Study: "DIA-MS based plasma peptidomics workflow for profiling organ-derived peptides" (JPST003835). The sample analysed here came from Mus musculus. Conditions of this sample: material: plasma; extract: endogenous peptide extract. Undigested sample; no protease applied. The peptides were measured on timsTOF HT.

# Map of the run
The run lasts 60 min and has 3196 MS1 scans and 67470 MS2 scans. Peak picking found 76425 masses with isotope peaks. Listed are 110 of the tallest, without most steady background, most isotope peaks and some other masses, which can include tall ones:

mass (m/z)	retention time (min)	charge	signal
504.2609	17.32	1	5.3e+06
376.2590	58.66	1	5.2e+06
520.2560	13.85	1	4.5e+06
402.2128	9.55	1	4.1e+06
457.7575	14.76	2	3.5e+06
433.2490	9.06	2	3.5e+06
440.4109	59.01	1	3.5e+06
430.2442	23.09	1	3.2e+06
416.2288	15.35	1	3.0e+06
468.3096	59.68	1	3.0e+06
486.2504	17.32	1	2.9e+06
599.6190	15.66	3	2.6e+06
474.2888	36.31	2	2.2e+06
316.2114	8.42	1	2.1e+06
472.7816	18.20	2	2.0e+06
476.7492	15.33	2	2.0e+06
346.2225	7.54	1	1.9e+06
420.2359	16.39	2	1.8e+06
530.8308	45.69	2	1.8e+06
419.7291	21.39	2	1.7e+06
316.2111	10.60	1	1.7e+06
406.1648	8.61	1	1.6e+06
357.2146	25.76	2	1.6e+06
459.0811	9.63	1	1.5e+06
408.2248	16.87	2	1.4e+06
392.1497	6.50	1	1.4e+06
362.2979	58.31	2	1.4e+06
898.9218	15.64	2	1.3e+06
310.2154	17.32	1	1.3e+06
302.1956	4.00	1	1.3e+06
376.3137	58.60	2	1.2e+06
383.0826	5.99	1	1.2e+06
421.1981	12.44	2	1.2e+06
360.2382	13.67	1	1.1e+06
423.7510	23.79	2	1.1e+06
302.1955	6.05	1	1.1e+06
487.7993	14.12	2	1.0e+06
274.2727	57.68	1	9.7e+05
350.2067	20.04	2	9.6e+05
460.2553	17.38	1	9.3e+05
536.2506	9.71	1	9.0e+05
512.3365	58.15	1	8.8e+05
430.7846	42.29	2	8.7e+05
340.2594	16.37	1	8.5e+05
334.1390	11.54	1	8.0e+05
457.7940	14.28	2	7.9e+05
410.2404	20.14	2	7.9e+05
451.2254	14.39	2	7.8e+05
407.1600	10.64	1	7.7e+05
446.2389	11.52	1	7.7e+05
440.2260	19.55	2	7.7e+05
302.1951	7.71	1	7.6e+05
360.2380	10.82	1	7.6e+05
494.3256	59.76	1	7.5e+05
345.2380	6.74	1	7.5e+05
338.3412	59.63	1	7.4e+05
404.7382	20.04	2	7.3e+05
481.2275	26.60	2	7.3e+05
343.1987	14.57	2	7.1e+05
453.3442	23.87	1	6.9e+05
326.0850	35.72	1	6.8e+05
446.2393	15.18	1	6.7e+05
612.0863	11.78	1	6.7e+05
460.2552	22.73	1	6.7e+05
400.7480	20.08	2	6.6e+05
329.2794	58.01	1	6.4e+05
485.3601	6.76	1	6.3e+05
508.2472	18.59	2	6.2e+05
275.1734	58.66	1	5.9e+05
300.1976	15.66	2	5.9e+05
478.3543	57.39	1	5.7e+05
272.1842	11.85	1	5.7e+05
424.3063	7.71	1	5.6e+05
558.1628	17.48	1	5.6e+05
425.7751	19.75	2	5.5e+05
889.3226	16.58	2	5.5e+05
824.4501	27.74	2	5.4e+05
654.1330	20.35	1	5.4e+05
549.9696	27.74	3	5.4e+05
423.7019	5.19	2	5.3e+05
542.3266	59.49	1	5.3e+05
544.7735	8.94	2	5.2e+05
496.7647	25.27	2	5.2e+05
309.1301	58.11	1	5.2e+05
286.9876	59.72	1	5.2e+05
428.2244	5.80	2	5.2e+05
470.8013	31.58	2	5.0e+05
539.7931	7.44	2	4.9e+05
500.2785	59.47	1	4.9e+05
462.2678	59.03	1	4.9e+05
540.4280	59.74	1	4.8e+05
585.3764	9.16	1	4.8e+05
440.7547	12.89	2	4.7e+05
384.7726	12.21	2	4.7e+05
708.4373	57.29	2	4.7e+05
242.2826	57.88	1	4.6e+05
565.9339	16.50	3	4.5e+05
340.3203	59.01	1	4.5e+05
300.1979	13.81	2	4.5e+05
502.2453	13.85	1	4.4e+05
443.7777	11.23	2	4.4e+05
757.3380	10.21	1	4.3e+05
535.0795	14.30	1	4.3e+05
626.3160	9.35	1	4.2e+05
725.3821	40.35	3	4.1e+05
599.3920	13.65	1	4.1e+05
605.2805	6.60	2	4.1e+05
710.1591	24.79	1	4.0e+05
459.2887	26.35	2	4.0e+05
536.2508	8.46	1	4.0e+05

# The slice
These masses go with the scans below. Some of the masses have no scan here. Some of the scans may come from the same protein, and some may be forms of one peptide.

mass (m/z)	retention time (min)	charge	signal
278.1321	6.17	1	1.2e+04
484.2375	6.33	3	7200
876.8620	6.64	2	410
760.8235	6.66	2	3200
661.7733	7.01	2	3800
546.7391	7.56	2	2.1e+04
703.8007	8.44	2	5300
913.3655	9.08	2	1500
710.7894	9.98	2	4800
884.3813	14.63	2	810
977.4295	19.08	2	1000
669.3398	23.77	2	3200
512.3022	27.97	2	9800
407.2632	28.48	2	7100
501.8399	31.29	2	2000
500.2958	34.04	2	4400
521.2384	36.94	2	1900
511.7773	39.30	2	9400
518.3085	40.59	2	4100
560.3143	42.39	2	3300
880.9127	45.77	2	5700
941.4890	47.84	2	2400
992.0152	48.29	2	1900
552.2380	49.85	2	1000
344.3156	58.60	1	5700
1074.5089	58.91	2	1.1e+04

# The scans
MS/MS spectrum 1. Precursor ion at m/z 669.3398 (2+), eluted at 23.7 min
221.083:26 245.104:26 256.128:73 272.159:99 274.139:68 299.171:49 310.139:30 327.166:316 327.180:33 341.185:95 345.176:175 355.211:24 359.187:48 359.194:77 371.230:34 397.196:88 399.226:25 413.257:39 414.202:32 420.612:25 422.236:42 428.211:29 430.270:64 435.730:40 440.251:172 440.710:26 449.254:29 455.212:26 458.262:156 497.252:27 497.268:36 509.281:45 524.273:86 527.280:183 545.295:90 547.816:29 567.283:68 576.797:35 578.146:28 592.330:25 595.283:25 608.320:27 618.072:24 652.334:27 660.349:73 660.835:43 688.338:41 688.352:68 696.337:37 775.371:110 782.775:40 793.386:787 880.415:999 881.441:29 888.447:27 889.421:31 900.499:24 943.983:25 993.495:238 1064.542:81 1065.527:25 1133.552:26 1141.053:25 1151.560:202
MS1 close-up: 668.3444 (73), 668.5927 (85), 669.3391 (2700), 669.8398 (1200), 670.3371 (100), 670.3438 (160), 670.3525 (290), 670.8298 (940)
Fragment ions:
880.415,y(8)+
793.386,y(7)+
327.166,b(4)-H2O+
993.495,y(9)+
1151.560,y(11)+
527.280,b(6)-H2O+
345.176,b(4)+
440.251,b(5)-H2O+
458.262,b(5)+
775.371,y(7)-H2O+
272.159,internal SAL
545.295,b(6)+
397.196,y(7)++
1064.542,y(10)+
359.194,internal SALS
256.128,b(3)-H2O+
274.139,b(3)+
567.283,y(11)-H2O++
660.835,prec-NH3++
688.338,internal PTRFAD
696.337,y(6)+
371.230,internal VSAL
497.252,y(9)++
1133.552,y(11)-H2O+
440.710,y(8)++
399.226,internal LSPT
595.283,y(5)+
355.211,internal PTR
Putative peptide: SVSALSPTRFADS, 0.99
Source protein: Cytochrome P450 4A10 (Cyp4a10, O88833)

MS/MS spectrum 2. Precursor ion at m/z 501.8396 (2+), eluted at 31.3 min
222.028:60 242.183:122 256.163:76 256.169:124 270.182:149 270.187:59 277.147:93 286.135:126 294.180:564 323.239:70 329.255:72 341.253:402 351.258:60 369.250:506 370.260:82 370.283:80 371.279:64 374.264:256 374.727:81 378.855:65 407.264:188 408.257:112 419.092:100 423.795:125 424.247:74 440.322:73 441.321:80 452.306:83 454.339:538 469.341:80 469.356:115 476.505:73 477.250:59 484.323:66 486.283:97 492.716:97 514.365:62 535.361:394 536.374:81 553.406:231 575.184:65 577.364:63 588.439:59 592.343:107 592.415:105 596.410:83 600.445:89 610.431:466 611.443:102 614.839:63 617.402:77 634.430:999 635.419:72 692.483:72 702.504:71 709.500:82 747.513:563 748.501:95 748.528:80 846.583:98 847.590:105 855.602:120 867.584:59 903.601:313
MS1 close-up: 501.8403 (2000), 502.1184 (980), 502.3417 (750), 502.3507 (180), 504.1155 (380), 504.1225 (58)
Fragment ions:
634.430,y(5)+
294.180,y(2)+
747.513,y(6)+
454.339,internal IVKI
369.250,b(4)+
341.253,a(4)+
535.361,y(4)+
903.601,y(8)+
374.264,y(6)++
407.264,y(3)+
270.182,internal GVI
423.795,y(7)++
847.590,y(7)+ 13C
846.583,y(7)+
452.306,y(8)++
596.410,b(6)+
709.500,b(7)+
370.283,internal KIK
617.402,y(5)-NH3+
256.163,b(3)+
440.322,internal VIVK
Putative peptide: VGVIVKIKF, 0.99
Source protein: Eukaryotic translation initiation factor 3 subunit C (Eif3c, Q8R1B4)

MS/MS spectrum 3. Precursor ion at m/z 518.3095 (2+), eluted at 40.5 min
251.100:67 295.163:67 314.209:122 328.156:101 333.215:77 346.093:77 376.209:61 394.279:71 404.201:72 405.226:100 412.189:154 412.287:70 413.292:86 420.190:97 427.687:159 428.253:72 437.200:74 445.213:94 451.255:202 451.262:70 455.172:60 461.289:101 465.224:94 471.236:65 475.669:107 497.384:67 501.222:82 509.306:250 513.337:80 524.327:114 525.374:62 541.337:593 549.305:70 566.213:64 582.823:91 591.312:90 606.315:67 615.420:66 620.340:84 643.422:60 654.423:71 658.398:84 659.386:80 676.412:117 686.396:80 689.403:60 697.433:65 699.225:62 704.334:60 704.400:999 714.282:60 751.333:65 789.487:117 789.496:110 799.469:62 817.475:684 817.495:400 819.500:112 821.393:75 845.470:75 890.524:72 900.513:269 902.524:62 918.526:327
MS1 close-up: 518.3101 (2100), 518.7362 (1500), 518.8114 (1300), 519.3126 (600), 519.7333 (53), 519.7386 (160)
Fragment ions:
704.400,b(6)+
817.475,b(7)+
541.337,b(5)+
918.526,b(8)+
900.513,b(8)-H2O+
509.306,prec-H2O++
451.255,b(8)-NH3++
314.209,y(3)-H2O+
789.487,a(7)+
513.337,a(5)+
686.396,b(6)-H2O+
394.279,b(4)-H2O+
412.287,b(4)+
606.315,y(5)-H2O+
799.469,b(7)-H2O+
Putative peptide: KGILEYLTV, 0.95
Source protein: Vinculin (Vcl, Q64727)

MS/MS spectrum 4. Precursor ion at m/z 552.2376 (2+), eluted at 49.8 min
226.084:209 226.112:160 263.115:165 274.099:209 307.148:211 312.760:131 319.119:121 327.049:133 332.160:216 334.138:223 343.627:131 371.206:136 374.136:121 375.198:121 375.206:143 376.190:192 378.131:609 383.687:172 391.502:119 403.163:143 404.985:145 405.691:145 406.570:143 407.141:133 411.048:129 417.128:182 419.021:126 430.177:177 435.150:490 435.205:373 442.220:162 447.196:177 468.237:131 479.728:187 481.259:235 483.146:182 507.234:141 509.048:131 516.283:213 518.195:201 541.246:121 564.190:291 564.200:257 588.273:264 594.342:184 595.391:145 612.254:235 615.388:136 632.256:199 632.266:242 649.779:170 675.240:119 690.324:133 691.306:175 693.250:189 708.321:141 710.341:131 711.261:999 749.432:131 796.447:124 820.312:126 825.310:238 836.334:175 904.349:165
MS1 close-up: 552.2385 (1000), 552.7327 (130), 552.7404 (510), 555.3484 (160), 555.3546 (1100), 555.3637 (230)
Fragment ions:
711.261,b(6)+
378.131,b(3)+
435.150,b(4)+
564.190,b(5)+
825.310,b(7)+
334.138,internal FGE
376.190,y(3)-NH3+
693.250,b(6)-H2O+
375.206,y(3)-H2O+
708.321,y(6)-H2O+
Putative peptide: DDFGEFNLF, 0.90
Source protein: Synergin gamma (Synrg, Q5SV85)

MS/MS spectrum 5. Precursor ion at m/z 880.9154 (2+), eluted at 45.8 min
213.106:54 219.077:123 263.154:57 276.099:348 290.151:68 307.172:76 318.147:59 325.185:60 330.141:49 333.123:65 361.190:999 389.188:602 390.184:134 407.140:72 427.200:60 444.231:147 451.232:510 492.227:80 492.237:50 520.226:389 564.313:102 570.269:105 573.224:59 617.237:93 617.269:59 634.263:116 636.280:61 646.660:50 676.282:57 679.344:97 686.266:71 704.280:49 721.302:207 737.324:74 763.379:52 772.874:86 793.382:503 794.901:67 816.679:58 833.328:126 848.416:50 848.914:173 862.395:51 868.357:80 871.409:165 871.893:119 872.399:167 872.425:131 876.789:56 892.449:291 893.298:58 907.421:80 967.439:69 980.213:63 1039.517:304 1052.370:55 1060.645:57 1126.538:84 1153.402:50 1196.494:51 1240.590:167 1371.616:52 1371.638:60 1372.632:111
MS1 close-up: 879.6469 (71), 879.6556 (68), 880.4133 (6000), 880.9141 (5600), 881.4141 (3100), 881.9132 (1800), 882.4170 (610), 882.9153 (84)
Fragment ions: no assignments
Putative peptide: no reliable match

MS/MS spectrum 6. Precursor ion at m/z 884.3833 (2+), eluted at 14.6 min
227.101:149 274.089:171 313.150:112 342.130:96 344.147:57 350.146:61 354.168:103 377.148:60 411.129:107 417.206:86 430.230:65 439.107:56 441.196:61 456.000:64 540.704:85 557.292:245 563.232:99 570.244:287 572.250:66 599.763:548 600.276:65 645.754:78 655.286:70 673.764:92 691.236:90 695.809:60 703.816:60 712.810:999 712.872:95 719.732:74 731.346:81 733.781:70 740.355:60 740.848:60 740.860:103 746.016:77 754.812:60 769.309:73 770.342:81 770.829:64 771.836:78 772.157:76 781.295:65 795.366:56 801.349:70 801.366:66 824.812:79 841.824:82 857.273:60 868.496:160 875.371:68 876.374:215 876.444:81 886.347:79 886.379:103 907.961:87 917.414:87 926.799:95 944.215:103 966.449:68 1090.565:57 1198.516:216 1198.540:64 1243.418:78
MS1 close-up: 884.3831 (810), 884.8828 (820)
Fragment ions:
712.810,y(13)++
599.763,y(11)++
570.244,b(5)+
557.292,y(5)+
1198.516,y(11)+
342.130,internal DPE
655.286,y(6)-NH3+
875.371,prec-H2O++
801.366,y(7)+
441.196,b(4)+
703.816,y(13)-H2O++
344.147,b(3)+
Putative peptide: DLDPEPQGDEDPDTPK, 0.90
Source protein: Cathelicidin antimicrobial peptide (Camp, P51437)

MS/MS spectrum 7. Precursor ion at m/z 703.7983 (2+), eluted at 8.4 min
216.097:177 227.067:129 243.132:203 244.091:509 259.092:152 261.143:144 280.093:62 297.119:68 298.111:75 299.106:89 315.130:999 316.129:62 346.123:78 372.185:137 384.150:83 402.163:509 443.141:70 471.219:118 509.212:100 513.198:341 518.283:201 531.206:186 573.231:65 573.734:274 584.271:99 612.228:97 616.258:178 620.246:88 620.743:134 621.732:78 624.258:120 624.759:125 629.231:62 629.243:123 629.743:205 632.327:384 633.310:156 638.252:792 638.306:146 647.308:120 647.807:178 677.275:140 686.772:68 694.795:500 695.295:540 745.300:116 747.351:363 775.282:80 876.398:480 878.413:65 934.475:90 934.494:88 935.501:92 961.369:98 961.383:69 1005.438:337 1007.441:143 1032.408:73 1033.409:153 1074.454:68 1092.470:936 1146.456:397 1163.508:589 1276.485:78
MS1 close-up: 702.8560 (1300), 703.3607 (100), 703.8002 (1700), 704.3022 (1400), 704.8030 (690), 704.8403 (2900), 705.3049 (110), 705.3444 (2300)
Fragment ions:
315.130,b(3)+
1092.470,y(9)+
638.252,b(11)++
1163.508,y(10)+
695.295,prec-NH3++
244.091,b(2)+
402.163,b(4)+
694.795,prec-H2O++
876.398,y(7)+
1146.456,b(10)+
632.327,y(5)+
747.351,y(6)+
513.198,b(5)-H2O+
1005.438,y(8)+
573.734,b(10)++
629.743,b(11)-NH3++
243.132,y(2)-H2O+
518.283,y(4)+
531.206,b(5)+
216.097,a(2)+
259.092,internal EE
261.143,y(2)+
372.185,internal NKE
227.067,b(2)-NH3+
629.243,b(11)-H2O++
509.212,b(9)++
384.150,b(4)-H2O+
775.282,b(7)+
346.123,internal SEE
297.119,b(3)-H2O+
1074.454,y(9)-H2O+
Putative peptide: NEASEEDNKEEL, 0.99
Source protein: Mucin-like protein 2 (Mucl2, P02815)

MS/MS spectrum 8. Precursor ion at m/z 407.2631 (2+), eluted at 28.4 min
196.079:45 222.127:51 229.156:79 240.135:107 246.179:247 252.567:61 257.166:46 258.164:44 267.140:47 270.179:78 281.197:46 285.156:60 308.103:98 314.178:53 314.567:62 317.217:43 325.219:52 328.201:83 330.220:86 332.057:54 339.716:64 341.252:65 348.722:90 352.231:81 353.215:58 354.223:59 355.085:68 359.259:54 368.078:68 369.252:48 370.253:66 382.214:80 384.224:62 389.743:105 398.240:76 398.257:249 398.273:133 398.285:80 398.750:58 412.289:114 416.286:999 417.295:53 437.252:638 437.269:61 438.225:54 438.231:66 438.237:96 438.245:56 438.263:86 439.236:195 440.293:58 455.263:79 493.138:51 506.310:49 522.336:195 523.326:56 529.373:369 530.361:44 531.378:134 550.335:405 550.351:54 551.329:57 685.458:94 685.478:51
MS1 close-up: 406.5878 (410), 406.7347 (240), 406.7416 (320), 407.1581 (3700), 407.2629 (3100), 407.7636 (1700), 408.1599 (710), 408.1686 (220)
Fragment ions:
416.286,y(4)+
437.252,b(5)-H2O+
550.335,b(6)-H2O+
529.373,y(5)+
398.257,prec-H2O++
246.179,y(2)+
398.273,y(4)-H2O+
412.289,internal LGIK
438.237,b(5)-NH3+
685.458,y(7)+
348.722,b(7)++
455.263,b(5)+
229.156,y(2)-NH3+
270.179,internal GVL
398.240,b(4)+
341.252,y(3)-H2O+
339.716,b(7)-H2O++
285.156,b(3)+
398.750,prec-NH3++
551.329,b(6)-NH3+
359.259,y(3)+
Putative peptide: QGVLGIKV, 0.99
Source protein: Small ribosomal subunit protein uS3 (Rps3, P62908)

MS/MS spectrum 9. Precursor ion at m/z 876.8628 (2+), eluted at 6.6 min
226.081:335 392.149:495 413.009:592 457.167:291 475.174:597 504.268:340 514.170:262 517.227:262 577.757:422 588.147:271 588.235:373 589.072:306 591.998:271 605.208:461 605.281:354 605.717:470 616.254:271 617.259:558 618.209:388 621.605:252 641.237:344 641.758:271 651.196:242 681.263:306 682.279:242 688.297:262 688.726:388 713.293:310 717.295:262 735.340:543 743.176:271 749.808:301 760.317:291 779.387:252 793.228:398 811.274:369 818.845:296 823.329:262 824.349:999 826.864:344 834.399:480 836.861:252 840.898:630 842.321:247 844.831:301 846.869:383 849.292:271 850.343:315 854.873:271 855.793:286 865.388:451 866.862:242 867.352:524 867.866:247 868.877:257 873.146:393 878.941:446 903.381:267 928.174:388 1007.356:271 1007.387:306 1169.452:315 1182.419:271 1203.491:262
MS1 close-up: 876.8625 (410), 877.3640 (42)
Fragment ions:
824.349,b(15)++
475.174,y(5)-H2O+
681.263,y(7)+
616.254,b(5)+
1007.356,y(10)-NH3+
867.866,prec-H2O++
Putative peptide: DNKEELNDNSTGDNTS, 0.60
Source protein: Mucin-like protein 2 (Mucl2, P02815), if the peptide is right

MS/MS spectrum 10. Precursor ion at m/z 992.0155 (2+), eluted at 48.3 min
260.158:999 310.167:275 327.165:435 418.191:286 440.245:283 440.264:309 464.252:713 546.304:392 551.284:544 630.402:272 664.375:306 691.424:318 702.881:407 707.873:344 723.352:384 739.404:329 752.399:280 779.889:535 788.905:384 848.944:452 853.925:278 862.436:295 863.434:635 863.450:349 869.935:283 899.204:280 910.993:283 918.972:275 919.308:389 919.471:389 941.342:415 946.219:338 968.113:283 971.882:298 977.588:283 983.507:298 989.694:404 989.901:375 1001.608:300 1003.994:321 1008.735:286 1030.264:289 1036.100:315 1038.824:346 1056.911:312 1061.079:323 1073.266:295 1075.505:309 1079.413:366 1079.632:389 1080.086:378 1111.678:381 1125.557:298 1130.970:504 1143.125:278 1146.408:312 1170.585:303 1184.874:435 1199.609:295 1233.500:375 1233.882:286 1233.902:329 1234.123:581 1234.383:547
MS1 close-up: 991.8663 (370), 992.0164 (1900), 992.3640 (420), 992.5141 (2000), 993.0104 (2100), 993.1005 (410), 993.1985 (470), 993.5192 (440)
Fragment ions:
260.158,y(2)+
464.252,y(4)+
551.284,y(5)+
779.889,b(16)-H2O++
327.165,b(4)-H2O+
919.471,b(18)++ 13C
788.905,b(16)++
707.873,b(14)-H2O++
664.375,y(6)+
983.507,prec-NH3++
862.436,b(17)++
440.245,b(5)-H2O+
853.925,b(17)-NH3++
918.972,b(18)++
Putative peptide: SVSALSPTRFADSLSGFLQ, 0.90
Source protein: Cytochrome P450 4A10 (Cyp4a10, O88833)

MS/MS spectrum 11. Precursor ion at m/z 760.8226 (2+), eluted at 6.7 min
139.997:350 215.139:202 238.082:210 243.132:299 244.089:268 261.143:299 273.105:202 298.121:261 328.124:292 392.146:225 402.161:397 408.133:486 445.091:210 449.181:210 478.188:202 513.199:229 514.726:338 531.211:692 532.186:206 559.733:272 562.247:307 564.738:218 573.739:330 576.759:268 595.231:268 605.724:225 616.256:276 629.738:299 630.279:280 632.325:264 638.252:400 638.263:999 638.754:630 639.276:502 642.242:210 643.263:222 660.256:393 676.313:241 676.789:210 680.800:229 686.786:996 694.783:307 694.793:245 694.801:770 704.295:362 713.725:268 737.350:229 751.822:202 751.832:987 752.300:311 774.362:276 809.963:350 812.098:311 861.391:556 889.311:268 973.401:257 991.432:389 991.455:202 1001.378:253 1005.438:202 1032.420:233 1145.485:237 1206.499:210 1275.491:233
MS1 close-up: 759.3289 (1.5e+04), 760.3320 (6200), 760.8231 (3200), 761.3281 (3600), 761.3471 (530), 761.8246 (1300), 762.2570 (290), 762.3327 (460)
Compared with scan 7, the neutral mass is about 114.05 Da heavier. The peaks in common include that scan's b(2)+, b(4)+, b(5)+, b(10)++ and b(11)++. Shifted by that mass: that scan's b(7)+ to 889.311 (b(8)+ here), y(4)+ to 632.325 (y(5)+ here), y(6)+ to 861.391 (y(7)+ here), y(9)+ to 1206.499 (y(10)+ here).
Fragment ions:
531.211,b(5)+
861.391,y(7)+
639.276,y(11)++
638.252,b(11)++
402.161,b(4)+
660.256,b(6)+
573.739,b(10)++
752.300,prec-NH3++
629.738,b(11)-NH3++
630.279,y(11)-H2O++
244.089,b(2)+
889.311,b(8)+
632.325,y(5)+
973.401,y(8)-NH3+
694.793,b(12)++
1275.491,b(11)+
513.199,b(5)-H2O+
642.242,b(6)-H2O+
1206.499,y(10)+
751.822,prec-H2O++
Putative peptide: NEASEEDNKEELN, 0.99
Source protein: Mucin-like protein 2 (Mucl2, P02815)

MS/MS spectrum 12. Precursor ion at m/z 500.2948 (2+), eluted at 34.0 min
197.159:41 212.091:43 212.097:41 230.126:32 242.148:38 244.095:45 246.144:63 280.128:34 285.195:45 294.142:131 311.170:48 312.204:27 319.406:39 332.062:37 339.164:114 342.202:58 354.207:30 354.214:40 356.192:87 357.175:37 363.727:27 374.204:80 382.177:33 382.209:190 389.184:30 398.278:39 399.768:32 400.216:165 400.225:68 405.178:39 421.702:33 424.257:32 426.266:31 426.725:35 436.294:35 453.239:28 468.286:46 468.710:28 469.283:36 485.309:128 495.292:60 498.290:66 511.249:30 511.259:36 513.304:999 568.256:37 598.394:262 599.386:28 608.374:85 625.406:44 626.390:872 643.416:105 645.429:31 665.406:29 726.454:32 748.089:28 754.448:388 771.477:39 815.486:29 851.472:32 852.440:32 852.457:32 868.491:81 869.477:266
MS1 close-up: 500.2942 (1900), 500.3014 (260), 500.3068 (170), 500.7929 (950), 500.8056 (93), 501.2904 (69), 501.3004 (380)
Fragment ions:
513.304,b(5)+
626.390,b(6)+
754.448,b(7)+
598.394,a(6)+
382.209,b(4)-H2O+
400.216,b(4)+
485.309,a(5)+
356.192,y(3)-H2O+
608.374,b(6)-H2O+
868.491,b(8)+
374.204,y(3)+
246.144,y(2)+
495.292,b(5)-H2O+
342.202,internal DLL
285.195,b(3)+
357.175,y(3)-NH3+
726.454,a(7)+
851.472,b(8)-NH3+
Putative peptide: KGVDLLQNL, 0.99
Source protein: Arf-GAP with SH3 domain, ANK repeat and PH domain-containing protein 1 (Asap1, Q9QWY8) (or a close relative)

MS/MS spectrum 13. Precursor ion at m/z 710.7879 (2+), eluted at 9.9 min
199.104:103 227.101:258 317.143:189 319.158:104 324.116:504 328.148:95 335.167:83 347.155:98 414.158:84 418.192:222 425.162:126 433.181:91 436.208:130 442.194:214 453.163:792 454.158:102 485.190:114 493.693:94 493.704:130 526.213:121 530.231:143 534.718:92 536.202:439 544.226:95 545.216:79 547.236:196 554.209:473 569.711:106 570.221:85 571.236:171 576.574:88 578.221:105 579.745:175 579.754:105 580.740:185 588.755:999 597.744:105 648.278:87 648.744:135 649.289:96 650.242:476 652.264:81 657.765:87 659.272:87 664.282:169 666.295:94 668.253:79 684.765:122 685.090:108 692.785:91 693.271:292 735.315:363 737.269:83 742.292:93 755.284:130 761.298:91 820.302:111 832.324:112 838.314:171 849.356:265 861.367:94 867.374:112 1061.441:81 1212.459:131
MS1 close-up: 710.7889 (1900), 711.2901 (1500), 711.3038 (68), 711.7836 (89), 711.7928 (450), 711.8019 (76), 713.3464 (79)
Fragment ions:
453.163,b(4)+
324.116,b(3)+
650.242,b(6)-H2O+
554.209,b(5)+
536.202,b(5)-H2O+
735.315,y(8)-H2O+
849.356,y(9)-H2O+
227.101,internal PE
418.192,y(5)-H2O+
442.194,internal PETN
547.236,y(6)-H2O+
317.143,y(4)-H2O+
838.314,b(8)-H2O+
1212.459,b(12)-H2O+
436.208,y(5)+
755.284,b(7)+
526.213,a(5)+
867.374,y(9)+
347.155,internal TSGT
328.148,internal PET
666.295,y(7)+
648.278,y(7)-H2O+
737.269,b(7)-H2O+
668.253,b(6)+
Putative peptide: (pyro)-QDPETNSTETSGTA, 0.90
Source protein: Mucin-like protein 2 (Mucl2, P02815)

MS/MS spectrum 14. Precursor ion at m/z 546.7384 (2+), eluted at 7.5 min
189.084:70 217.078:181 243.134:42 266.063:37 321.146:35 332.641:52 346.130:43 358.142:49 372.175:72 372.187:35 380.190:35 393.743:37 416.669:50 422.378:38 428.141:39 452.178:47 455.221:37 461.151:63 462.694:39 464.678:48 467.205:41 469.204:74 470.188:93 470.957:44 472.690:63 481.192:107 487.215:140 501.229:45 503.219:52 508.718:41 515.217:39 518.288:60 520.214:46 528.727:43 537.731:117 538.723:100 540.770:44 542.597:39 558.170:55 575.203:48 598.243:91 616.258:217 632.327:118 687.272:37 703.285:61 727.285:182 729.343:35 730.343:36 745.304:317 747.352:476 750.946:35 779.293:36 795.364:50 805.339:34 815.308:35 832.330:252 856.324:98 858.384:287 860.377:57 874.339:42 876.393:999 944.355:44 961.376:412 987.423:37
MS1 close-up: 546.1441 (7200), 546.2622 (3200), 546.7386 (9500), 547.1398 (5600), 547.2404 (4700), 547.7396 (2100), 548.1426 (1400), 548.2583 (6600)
Compared with scan 7, the neutral mass is about 314.12 Da lighter. The peaks in common include scan 7's y(4)+, y(5)+, y(6)+ and y(7)+. Moved by the same mass, divided by the ion's charge: scan 7's b(7)+ to 461.151 (b(4)+ here), b(10)+ to 832.330 (b(7)+ here), b(10)++ to 416.669 (b(7)++ here), b(11)++ to 481.192 (b(8)++ here).
Fragment ions:
876.393,y(7)+
747.352,y(6)+
961.376,b(8)+
858.384,y(7)-H2O+
832.330,b(7)+
217.078,b(2)+
487.215,internal EDNK
632.327,y(5)+
537.731,prec-H2O++
481.192,b(8)++
372.175,y(3)-H2O+
189.084,a(2)+
461.151,b(4)+
703.285,b(6)+
518.288,y(4)+
558.170,b(5)-NH3+
503.219,y(8)++
416.669,b(7)++
575.203,b(5)+
501.229,internal NKEE
944.355,b(8)-NH3+
346.130,b(3)+
243.134,y(2)-H2O+
987.423,y(8)-H2O+
729.343,y(6)-H2O+
815.308,b(7)-NH3+
372.187,internal NKE
Putative peptide: SEEDNKEEL, 0.99
Source protein: Mucin-like protein 2 (Mucl2, P02815)

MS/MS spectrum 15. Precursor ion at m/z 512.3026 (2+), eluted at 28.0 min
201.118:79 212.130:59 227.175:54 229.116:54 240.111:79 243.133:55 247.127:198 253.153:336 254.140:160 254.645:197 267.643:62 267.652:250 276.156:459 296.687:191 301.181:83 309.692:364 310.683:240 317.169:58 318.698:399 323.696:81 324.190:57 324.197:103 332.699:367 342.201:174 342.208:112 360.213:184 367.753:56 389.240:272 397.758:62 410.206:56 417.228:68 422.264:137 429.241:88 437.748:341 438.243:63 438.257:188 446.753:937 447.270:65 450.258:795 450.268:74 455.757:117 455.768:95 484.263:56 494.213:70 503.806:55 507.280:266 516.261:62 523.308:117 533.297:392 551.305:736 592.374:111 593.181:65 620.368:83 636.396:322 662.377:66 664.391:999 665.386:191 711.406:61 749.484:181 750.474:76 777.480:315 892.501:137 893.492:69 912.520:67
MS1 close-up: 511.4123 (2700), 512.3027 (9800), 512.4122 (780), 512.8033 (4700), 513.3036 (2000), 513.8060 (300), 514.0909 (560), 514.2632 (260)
Fragment ions:
664.391,b(6)+
446.753,b(8)++
450.258,b(4)+
551.305,b(5)+
276.156,b(5)++
533.297,b(5)-H2O+
332.699,b(6)++
437.748,b(8)-H2O++
636.396,a(6)+
777.480,b(7)+
389.240,b(7)++
247.127,y(2)+
360.213,y(3)+
342.201,y(3)-H2O+
422.264,a(4)+
892.501,b(8)+
523.308,a(5)+
323.696,b(6)-H2O++
438.243,b(8)-NH3++
267.643,b(5)-NH3++
711.406,y(6)+
324.190,b(6)-NH3++
227.175,internal LL
229.116,y(2)-H2O+
Putative peptide: RGVHTLLDL, 0.99
Source protein: Exosome complex component RRP41 (Exosc4, Q921I9)

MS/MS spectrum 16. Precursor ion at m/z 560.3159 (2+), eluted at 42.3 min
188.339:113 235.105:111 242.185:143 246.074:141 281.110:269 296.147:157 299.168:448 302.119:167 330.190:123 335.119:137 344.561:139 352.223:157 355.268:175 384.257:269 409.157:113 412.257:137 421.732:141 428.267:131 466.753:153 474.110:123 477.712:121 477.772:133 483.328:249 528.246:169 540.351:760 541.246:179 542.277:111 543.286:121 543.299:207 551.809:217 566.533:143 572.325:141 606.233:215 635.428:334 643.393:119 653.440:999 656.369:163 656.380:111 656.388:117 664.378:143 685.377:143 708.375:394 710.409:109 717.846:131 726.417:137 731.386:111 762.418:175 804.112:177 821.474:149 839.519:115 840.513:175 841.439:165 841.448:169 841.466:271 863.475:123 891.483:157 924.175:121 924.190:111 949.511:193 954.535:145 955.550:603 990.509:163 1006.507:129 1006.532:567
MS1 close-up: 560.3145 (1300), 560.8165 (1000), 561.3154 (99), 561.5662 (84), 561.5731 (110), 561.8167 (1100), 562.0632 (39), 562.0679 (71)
Fragment ions:
653.440,b(6)+
540.351,b(5)+
1006.532,y(8)+
299.168,b(3)+
708.375,y(5)+
635.428,b(6)-H2O+
281.110,y(2)+
384.257,a(4)+
483.328,internal QLKI
551.809,prec-NH3++
949.511,y(7)+
355.268,internal LKI
466.753,y(7)-NH3++
954.535,b(8)+
412.257,b(4)+
477.772,b(8)++
428.267,internal KIW
839.519,b(7)+
Putative peptide: IGQLKIWDF, 0.99
Source protein: Nucleoporin Nup43 (Nup43, P59235)

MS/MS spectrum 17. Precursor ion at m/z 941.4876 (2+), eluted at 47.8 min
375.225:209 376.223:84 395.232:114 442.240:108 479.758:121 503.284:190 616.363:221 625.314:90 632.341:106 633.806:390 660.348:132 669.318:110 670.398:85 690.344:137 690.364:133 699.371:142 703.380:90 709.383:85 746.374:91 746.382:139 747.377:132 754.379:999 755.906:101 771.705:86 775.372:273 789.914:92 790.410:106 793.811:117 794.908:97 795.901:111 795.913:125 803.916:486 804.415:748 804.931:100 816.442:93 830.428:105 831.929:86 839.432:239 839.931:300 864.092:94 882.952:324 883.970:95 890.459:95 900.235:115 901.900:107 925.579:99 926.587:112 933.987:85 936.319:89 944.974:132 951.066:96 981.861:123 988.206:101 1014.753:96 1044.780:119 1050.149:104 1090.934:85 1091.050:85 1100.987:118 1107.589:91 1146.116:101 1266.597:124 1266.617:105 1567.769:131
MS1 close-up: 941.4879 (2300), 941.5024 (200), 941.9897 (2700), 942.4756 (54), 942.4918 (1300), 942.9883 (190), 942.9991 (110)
Fragment ions:
754.379,b(14)++
804.415,b(15)++ 13C
803.916,b(15)++
633.806,b(12)++
882.952,b(17)++
839.931,b(16)++ 13C
775.372,b(7)+
839.432,b(16)++
616.363,y(6)+
375.225,y(4)+
503.284,y(5)+
690.344,b(13)++
660.348,b(6)+
747.377,a(7)+
442.240,b(4)+
790.410,y(15)-NH3++
830.428,b(16)-H2O++
1266.617,b(12)+
794.908,b(15)-H2O++
890.459,y(9)-NH3+
789.914,y(15)-H2O++
1107.589,y(11)+
Putative peptide: SPTRFADSLSGFLQVASV, 0.99
Source protein: Cytochrome P450 4A10 (Cyp4a10, O88833)

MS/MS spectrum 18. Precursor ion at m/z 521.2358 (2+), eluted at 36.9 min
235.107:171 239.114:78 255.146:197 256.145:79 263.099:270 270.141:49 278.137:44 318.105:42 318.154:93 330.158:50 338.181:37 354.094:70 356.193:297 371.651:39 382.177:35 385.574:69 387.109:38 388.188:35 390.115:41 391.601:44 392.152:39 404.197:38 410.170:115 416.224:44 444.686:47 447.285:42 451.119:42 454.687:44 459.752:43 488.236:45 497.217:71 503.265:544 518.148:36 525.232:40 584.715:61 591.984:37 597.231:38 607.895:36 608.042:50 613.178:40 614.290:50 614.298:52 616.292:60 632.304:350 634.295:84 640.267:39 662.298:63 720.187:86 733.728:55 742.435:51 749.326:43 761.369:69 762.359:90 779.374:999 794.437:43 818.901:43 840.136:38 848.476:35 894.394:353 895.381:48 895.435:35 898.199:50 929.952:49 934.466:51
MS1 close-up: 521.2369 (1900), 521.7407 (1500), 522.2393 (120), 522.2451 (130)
Fragment ions:
779.374,y(6)+
503.265,y(4)+
894.394,y(7)+
632.304,y(5)+
356.193,y(3)+
263.099,b(2)+
255.146,y(2)+
235.107,a(2)+
410.170,b(3)+
239.114,internal TH
761.369,y(6)-H2O+
614.290,y(5)-H2O+
525.232,internal FEFT
338.181,y(3)-H2O+
382.177,a(3)+
Putative peptide: FDFEFTHV, 0.99
Source protein: Vacuolar protein sorting-associated protein 26B (Vps26b, Q8C0E2)

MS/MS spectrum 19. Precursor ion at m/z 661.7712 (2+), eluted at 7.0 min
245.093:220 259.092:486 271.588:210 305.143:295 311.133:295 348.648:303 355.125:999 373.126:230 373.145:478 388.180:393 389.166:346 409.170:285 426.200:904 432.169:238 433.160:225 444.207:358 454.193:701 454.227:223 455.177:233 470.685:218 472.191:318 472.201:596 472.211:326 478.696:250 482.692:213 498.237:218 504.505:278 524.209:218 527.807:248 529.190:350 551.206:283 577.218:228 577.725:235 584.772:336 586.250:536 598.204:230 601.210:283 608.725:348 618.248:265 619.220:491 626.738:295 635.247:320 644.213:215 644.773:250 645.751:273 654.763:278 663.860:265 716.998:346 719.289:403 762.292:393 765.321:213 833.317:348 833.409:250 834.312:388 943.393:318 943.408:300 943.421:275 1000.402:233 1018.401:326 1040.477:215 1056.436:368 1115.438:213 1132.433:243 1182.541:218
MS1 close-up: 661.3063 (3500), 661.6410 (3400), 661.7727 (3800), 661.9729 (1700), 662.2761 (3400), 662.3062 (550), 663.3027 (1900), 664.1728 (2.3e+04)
Fragment ions:
355.125,b(3)-H2O+
454.193,b(4)-H2O+
472.201,b(4)+
586.250,b(5)+
619.220,y(6)-NH3+
259.092,b(2)+
719.289,y(7)-H2O+
388.180,y(4)-H2O+
834.312,y(8)-NH3+
444.207,a(4)+
833.317,y(8)-H2O+
389.166,y(4)-NH3+
1018.401,b(9)+
305.143,y(3)+
618.248,y(6)-H2O+
1132.433,b(10)+
432.169,internal DTNT
455.177,b(4)-NH3+
1000.402,b(9)-H2O+
Putative peptide: EENVNTDDTNTA, 0.90
Source protein: Mucin-like protein 2 (Mucl2, P02815)

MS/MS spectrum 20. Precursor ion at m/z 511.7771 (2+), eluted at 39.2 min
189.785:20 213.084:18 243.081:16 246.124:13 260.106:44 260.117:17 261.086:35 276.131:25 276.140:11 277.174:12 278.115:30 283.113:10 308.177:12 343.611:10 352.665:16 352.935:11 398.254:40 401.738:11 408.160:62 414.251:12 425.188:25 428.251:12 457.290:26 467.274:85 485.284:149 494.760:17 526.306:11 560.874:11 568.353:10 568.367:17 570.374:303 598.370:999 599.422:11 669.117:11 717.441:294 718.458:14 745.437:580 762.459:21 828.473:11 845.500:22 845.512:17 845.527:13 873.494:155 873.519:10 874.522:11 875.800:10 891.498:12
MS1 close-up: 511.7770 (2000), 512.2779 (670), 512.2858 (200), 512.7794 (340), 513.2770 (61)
Fragment ions:
598.370,b(6)+
745.437,b(7)+
570.374,a(6)+
717.441,a(7)+
873.494,b(8)+
485.284,b(5)+
467.274,b(5)-H2O+
408.160,y(3)-NH3+
260.106,y(2)-H2O+
398.254,b(4)+
261.086,y(2)-NH3+
278.115,y(2)+
457.290,a(5)+
425.188,y(3)+
845.500,a(8)+
428.251,b(8)-H2O++
Putative peptide: RGLASLFQM, 0.99
Source protein: Microsomal triglyceride transfer protein large subunit (Mttp, O08601)

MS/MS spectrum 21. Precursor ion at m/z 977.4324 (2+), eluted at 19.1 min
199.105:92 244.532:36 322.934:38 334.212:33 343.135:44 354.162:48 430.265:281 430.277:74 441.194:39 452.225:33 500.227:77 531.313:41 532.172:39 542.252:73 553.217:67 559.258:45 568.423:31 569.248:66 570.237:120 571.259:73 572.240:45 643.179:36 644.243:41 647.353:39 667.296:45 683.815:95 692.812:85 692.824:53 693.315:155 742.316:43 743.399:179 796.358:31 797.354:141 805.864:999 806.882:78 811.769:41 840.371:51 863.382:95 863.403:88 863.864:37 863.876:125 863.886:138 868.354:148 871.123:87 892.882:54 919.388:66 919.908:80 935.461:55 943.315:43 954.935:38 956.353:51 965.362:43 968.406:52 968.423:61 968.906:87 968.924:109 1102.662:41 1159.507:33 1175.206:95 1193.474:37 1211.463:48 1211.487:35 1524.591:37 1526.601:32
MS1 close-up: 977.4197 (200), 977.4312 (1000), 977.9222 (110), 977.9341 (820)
Against scan 6, this peptide measures about 186.10 Da heavier. Shared peaks include scan 6's b(4)+ and b(5)+. Shifted by that mass, divided by the ion's charge: that scan's y(5)+ to 743.399 (y(7)+ here), y(11)++ to 692.812 (y(13)++ here), y(13)++ to 805.864 (y(15)++ here).
Fragment ions:
805.864,y(15)++
430.265,y(4)+
743.399,y(7)+
797.354,y(15)-NH3++
863.876,y(16)++ 13C
570.237,b(5)+
968.924,prec-NH3++
683.815,y(13)-H2O++
863.382,y(16)++
199.105,internal TP
692.812,y(13)++
919.908,y(17)++
571.259,y(11)-H2O++
968.423,prec-H2O++
1211.463,b(11)+
667.296,b(6)+
531.313,y(5)+
441.194,b(4)+
1193.474,b(11)-H2O+
1524.591,b(14)+
1159.507,y(11)+
Putative peptide: DLDPEPQGDEDPDTPKSV, 0.99
Source protein: Cathelicidin antimicrobial peptide (Camp, P51437)

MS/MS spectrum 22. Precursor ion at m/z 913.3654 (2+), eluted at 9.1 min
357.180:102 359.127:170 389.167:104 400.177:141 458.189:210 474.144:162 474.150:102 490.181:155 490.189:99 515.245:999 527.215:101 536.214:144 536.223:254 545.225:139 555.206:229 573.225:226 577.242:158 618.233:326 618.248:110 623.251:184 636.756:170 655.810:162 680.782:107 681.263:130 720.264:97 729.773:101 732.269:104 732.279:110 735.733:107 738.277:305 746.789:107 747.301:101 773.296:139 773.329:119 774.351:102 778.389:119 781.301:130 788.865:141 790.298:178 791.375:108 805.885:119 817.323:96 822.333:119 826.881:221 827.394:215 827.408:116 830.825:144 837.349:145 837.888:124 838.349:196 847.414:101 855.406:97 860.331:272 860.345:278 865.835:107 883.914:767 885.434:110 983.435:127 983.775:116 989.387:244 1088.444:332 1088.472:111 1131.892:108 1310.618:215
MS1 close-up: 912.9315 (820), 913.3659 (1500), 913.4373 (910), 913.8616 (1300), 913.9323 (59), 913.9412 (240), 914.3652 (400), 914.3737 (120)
Fragment ions:
1088.444,b(10)+
618.233,b(6)+
738.277,y(7)+
860.345,b(8)+
536.223,y(5)+
989.387,b(9)+
623.251,y(6)+
490.181,b(5)+
837.349,y(8)+
732.279,b(7)+
389.167,internal VDSS
720.264,y(7)-H2O+
Putative peptide: ADSTDQNQEVDSSDSVE, 0.99
Source protein: Mucin-like protein 2 (Mucl2, P02815)

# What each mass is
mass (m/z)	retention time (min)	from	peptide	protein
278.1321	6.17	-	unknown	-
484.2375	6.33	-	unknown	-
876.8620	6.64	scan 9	DNKEELNDNSTGDNTS (uncertain)	Mucl2, if the peptide is right
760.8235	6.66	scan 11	NEASEEDNKEELN	Mucl2
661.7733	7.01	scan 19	EENVNTDDTNTA	Mucl2
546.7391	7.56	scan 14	SEEDNKEEL	Mucl2
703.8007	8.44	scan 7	NEASEEDNKEEL	Mucl2
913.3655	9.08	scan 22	ADSTDQNQEVDSSDSVE	Mucl2
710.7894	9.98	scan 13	(pyro)-QDPETNSTETSGTA	Mucl2
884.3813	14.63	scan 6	DLDPEPQGDEDPDTPK	Camp
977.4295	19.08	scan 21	DLDPEPQGDEDPDTPKSV	Camp
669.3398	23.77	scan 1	SVSALSPTRFADS	Cyp4a10
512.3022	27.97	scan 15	RGVHTLLDL	Exosc4
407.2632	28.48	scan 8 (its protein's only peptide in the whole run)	QGVLGIKV	Rps3 (rests on one peptide)
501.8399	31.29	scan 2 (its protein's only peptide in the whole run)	VGVIVKIKF	Eif3c (rests on one peptide)
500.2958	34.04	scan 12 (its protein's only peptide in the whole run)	KGVDLLQNL	Asap1 (or a close relative) (rests on one peptide)
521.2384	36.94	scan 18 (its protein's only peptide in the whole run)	FDFEFTHV	Vps26b (rests on one peptide)
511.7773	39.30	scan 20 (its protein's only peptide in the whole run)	RGLASLFQM	Mttp (rests on one peptide)
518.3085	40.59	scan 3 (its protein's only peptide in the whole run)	KGILEYLTV	Vcl (rests on one peptide)
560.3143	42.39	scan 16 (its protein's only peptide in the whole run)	IGQLKIWDF	Nup43 (rests on one peptide)
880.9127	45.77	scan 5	unknown	-
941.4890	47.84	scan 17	SPTRFADSLSGFLQVASV	Cyp4a10
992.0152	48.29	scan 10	SVSALSPTRFADSLSGFLQ	Cyp4a10
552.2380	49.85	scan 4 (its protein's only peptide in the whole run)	DDFGEFNLF	Synrg (rests on one peptide)
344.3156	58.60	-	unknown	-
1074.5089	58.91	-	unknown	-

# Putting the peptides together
- Scans 1, 10 and 17: 3 peptides of Cytochrome P450 4A10 (Cyp4a10, O88833). These scans cover residues 2-24 of its 509 residues.
- Scans 6 and 21: 2 peptides of Cathelicidin antimicrobial peptide (Camp, P51437). These scans cover residues 57-74 of its 172 residues.
- Scans 7, 11, 13, 14, 19 and 22: 6 peptides of Mucin-like protein 2 (Mucl2, P02815). These scans cover residues 20-33 and 46-87 of its 138 residues. Scan 9 may belong here too.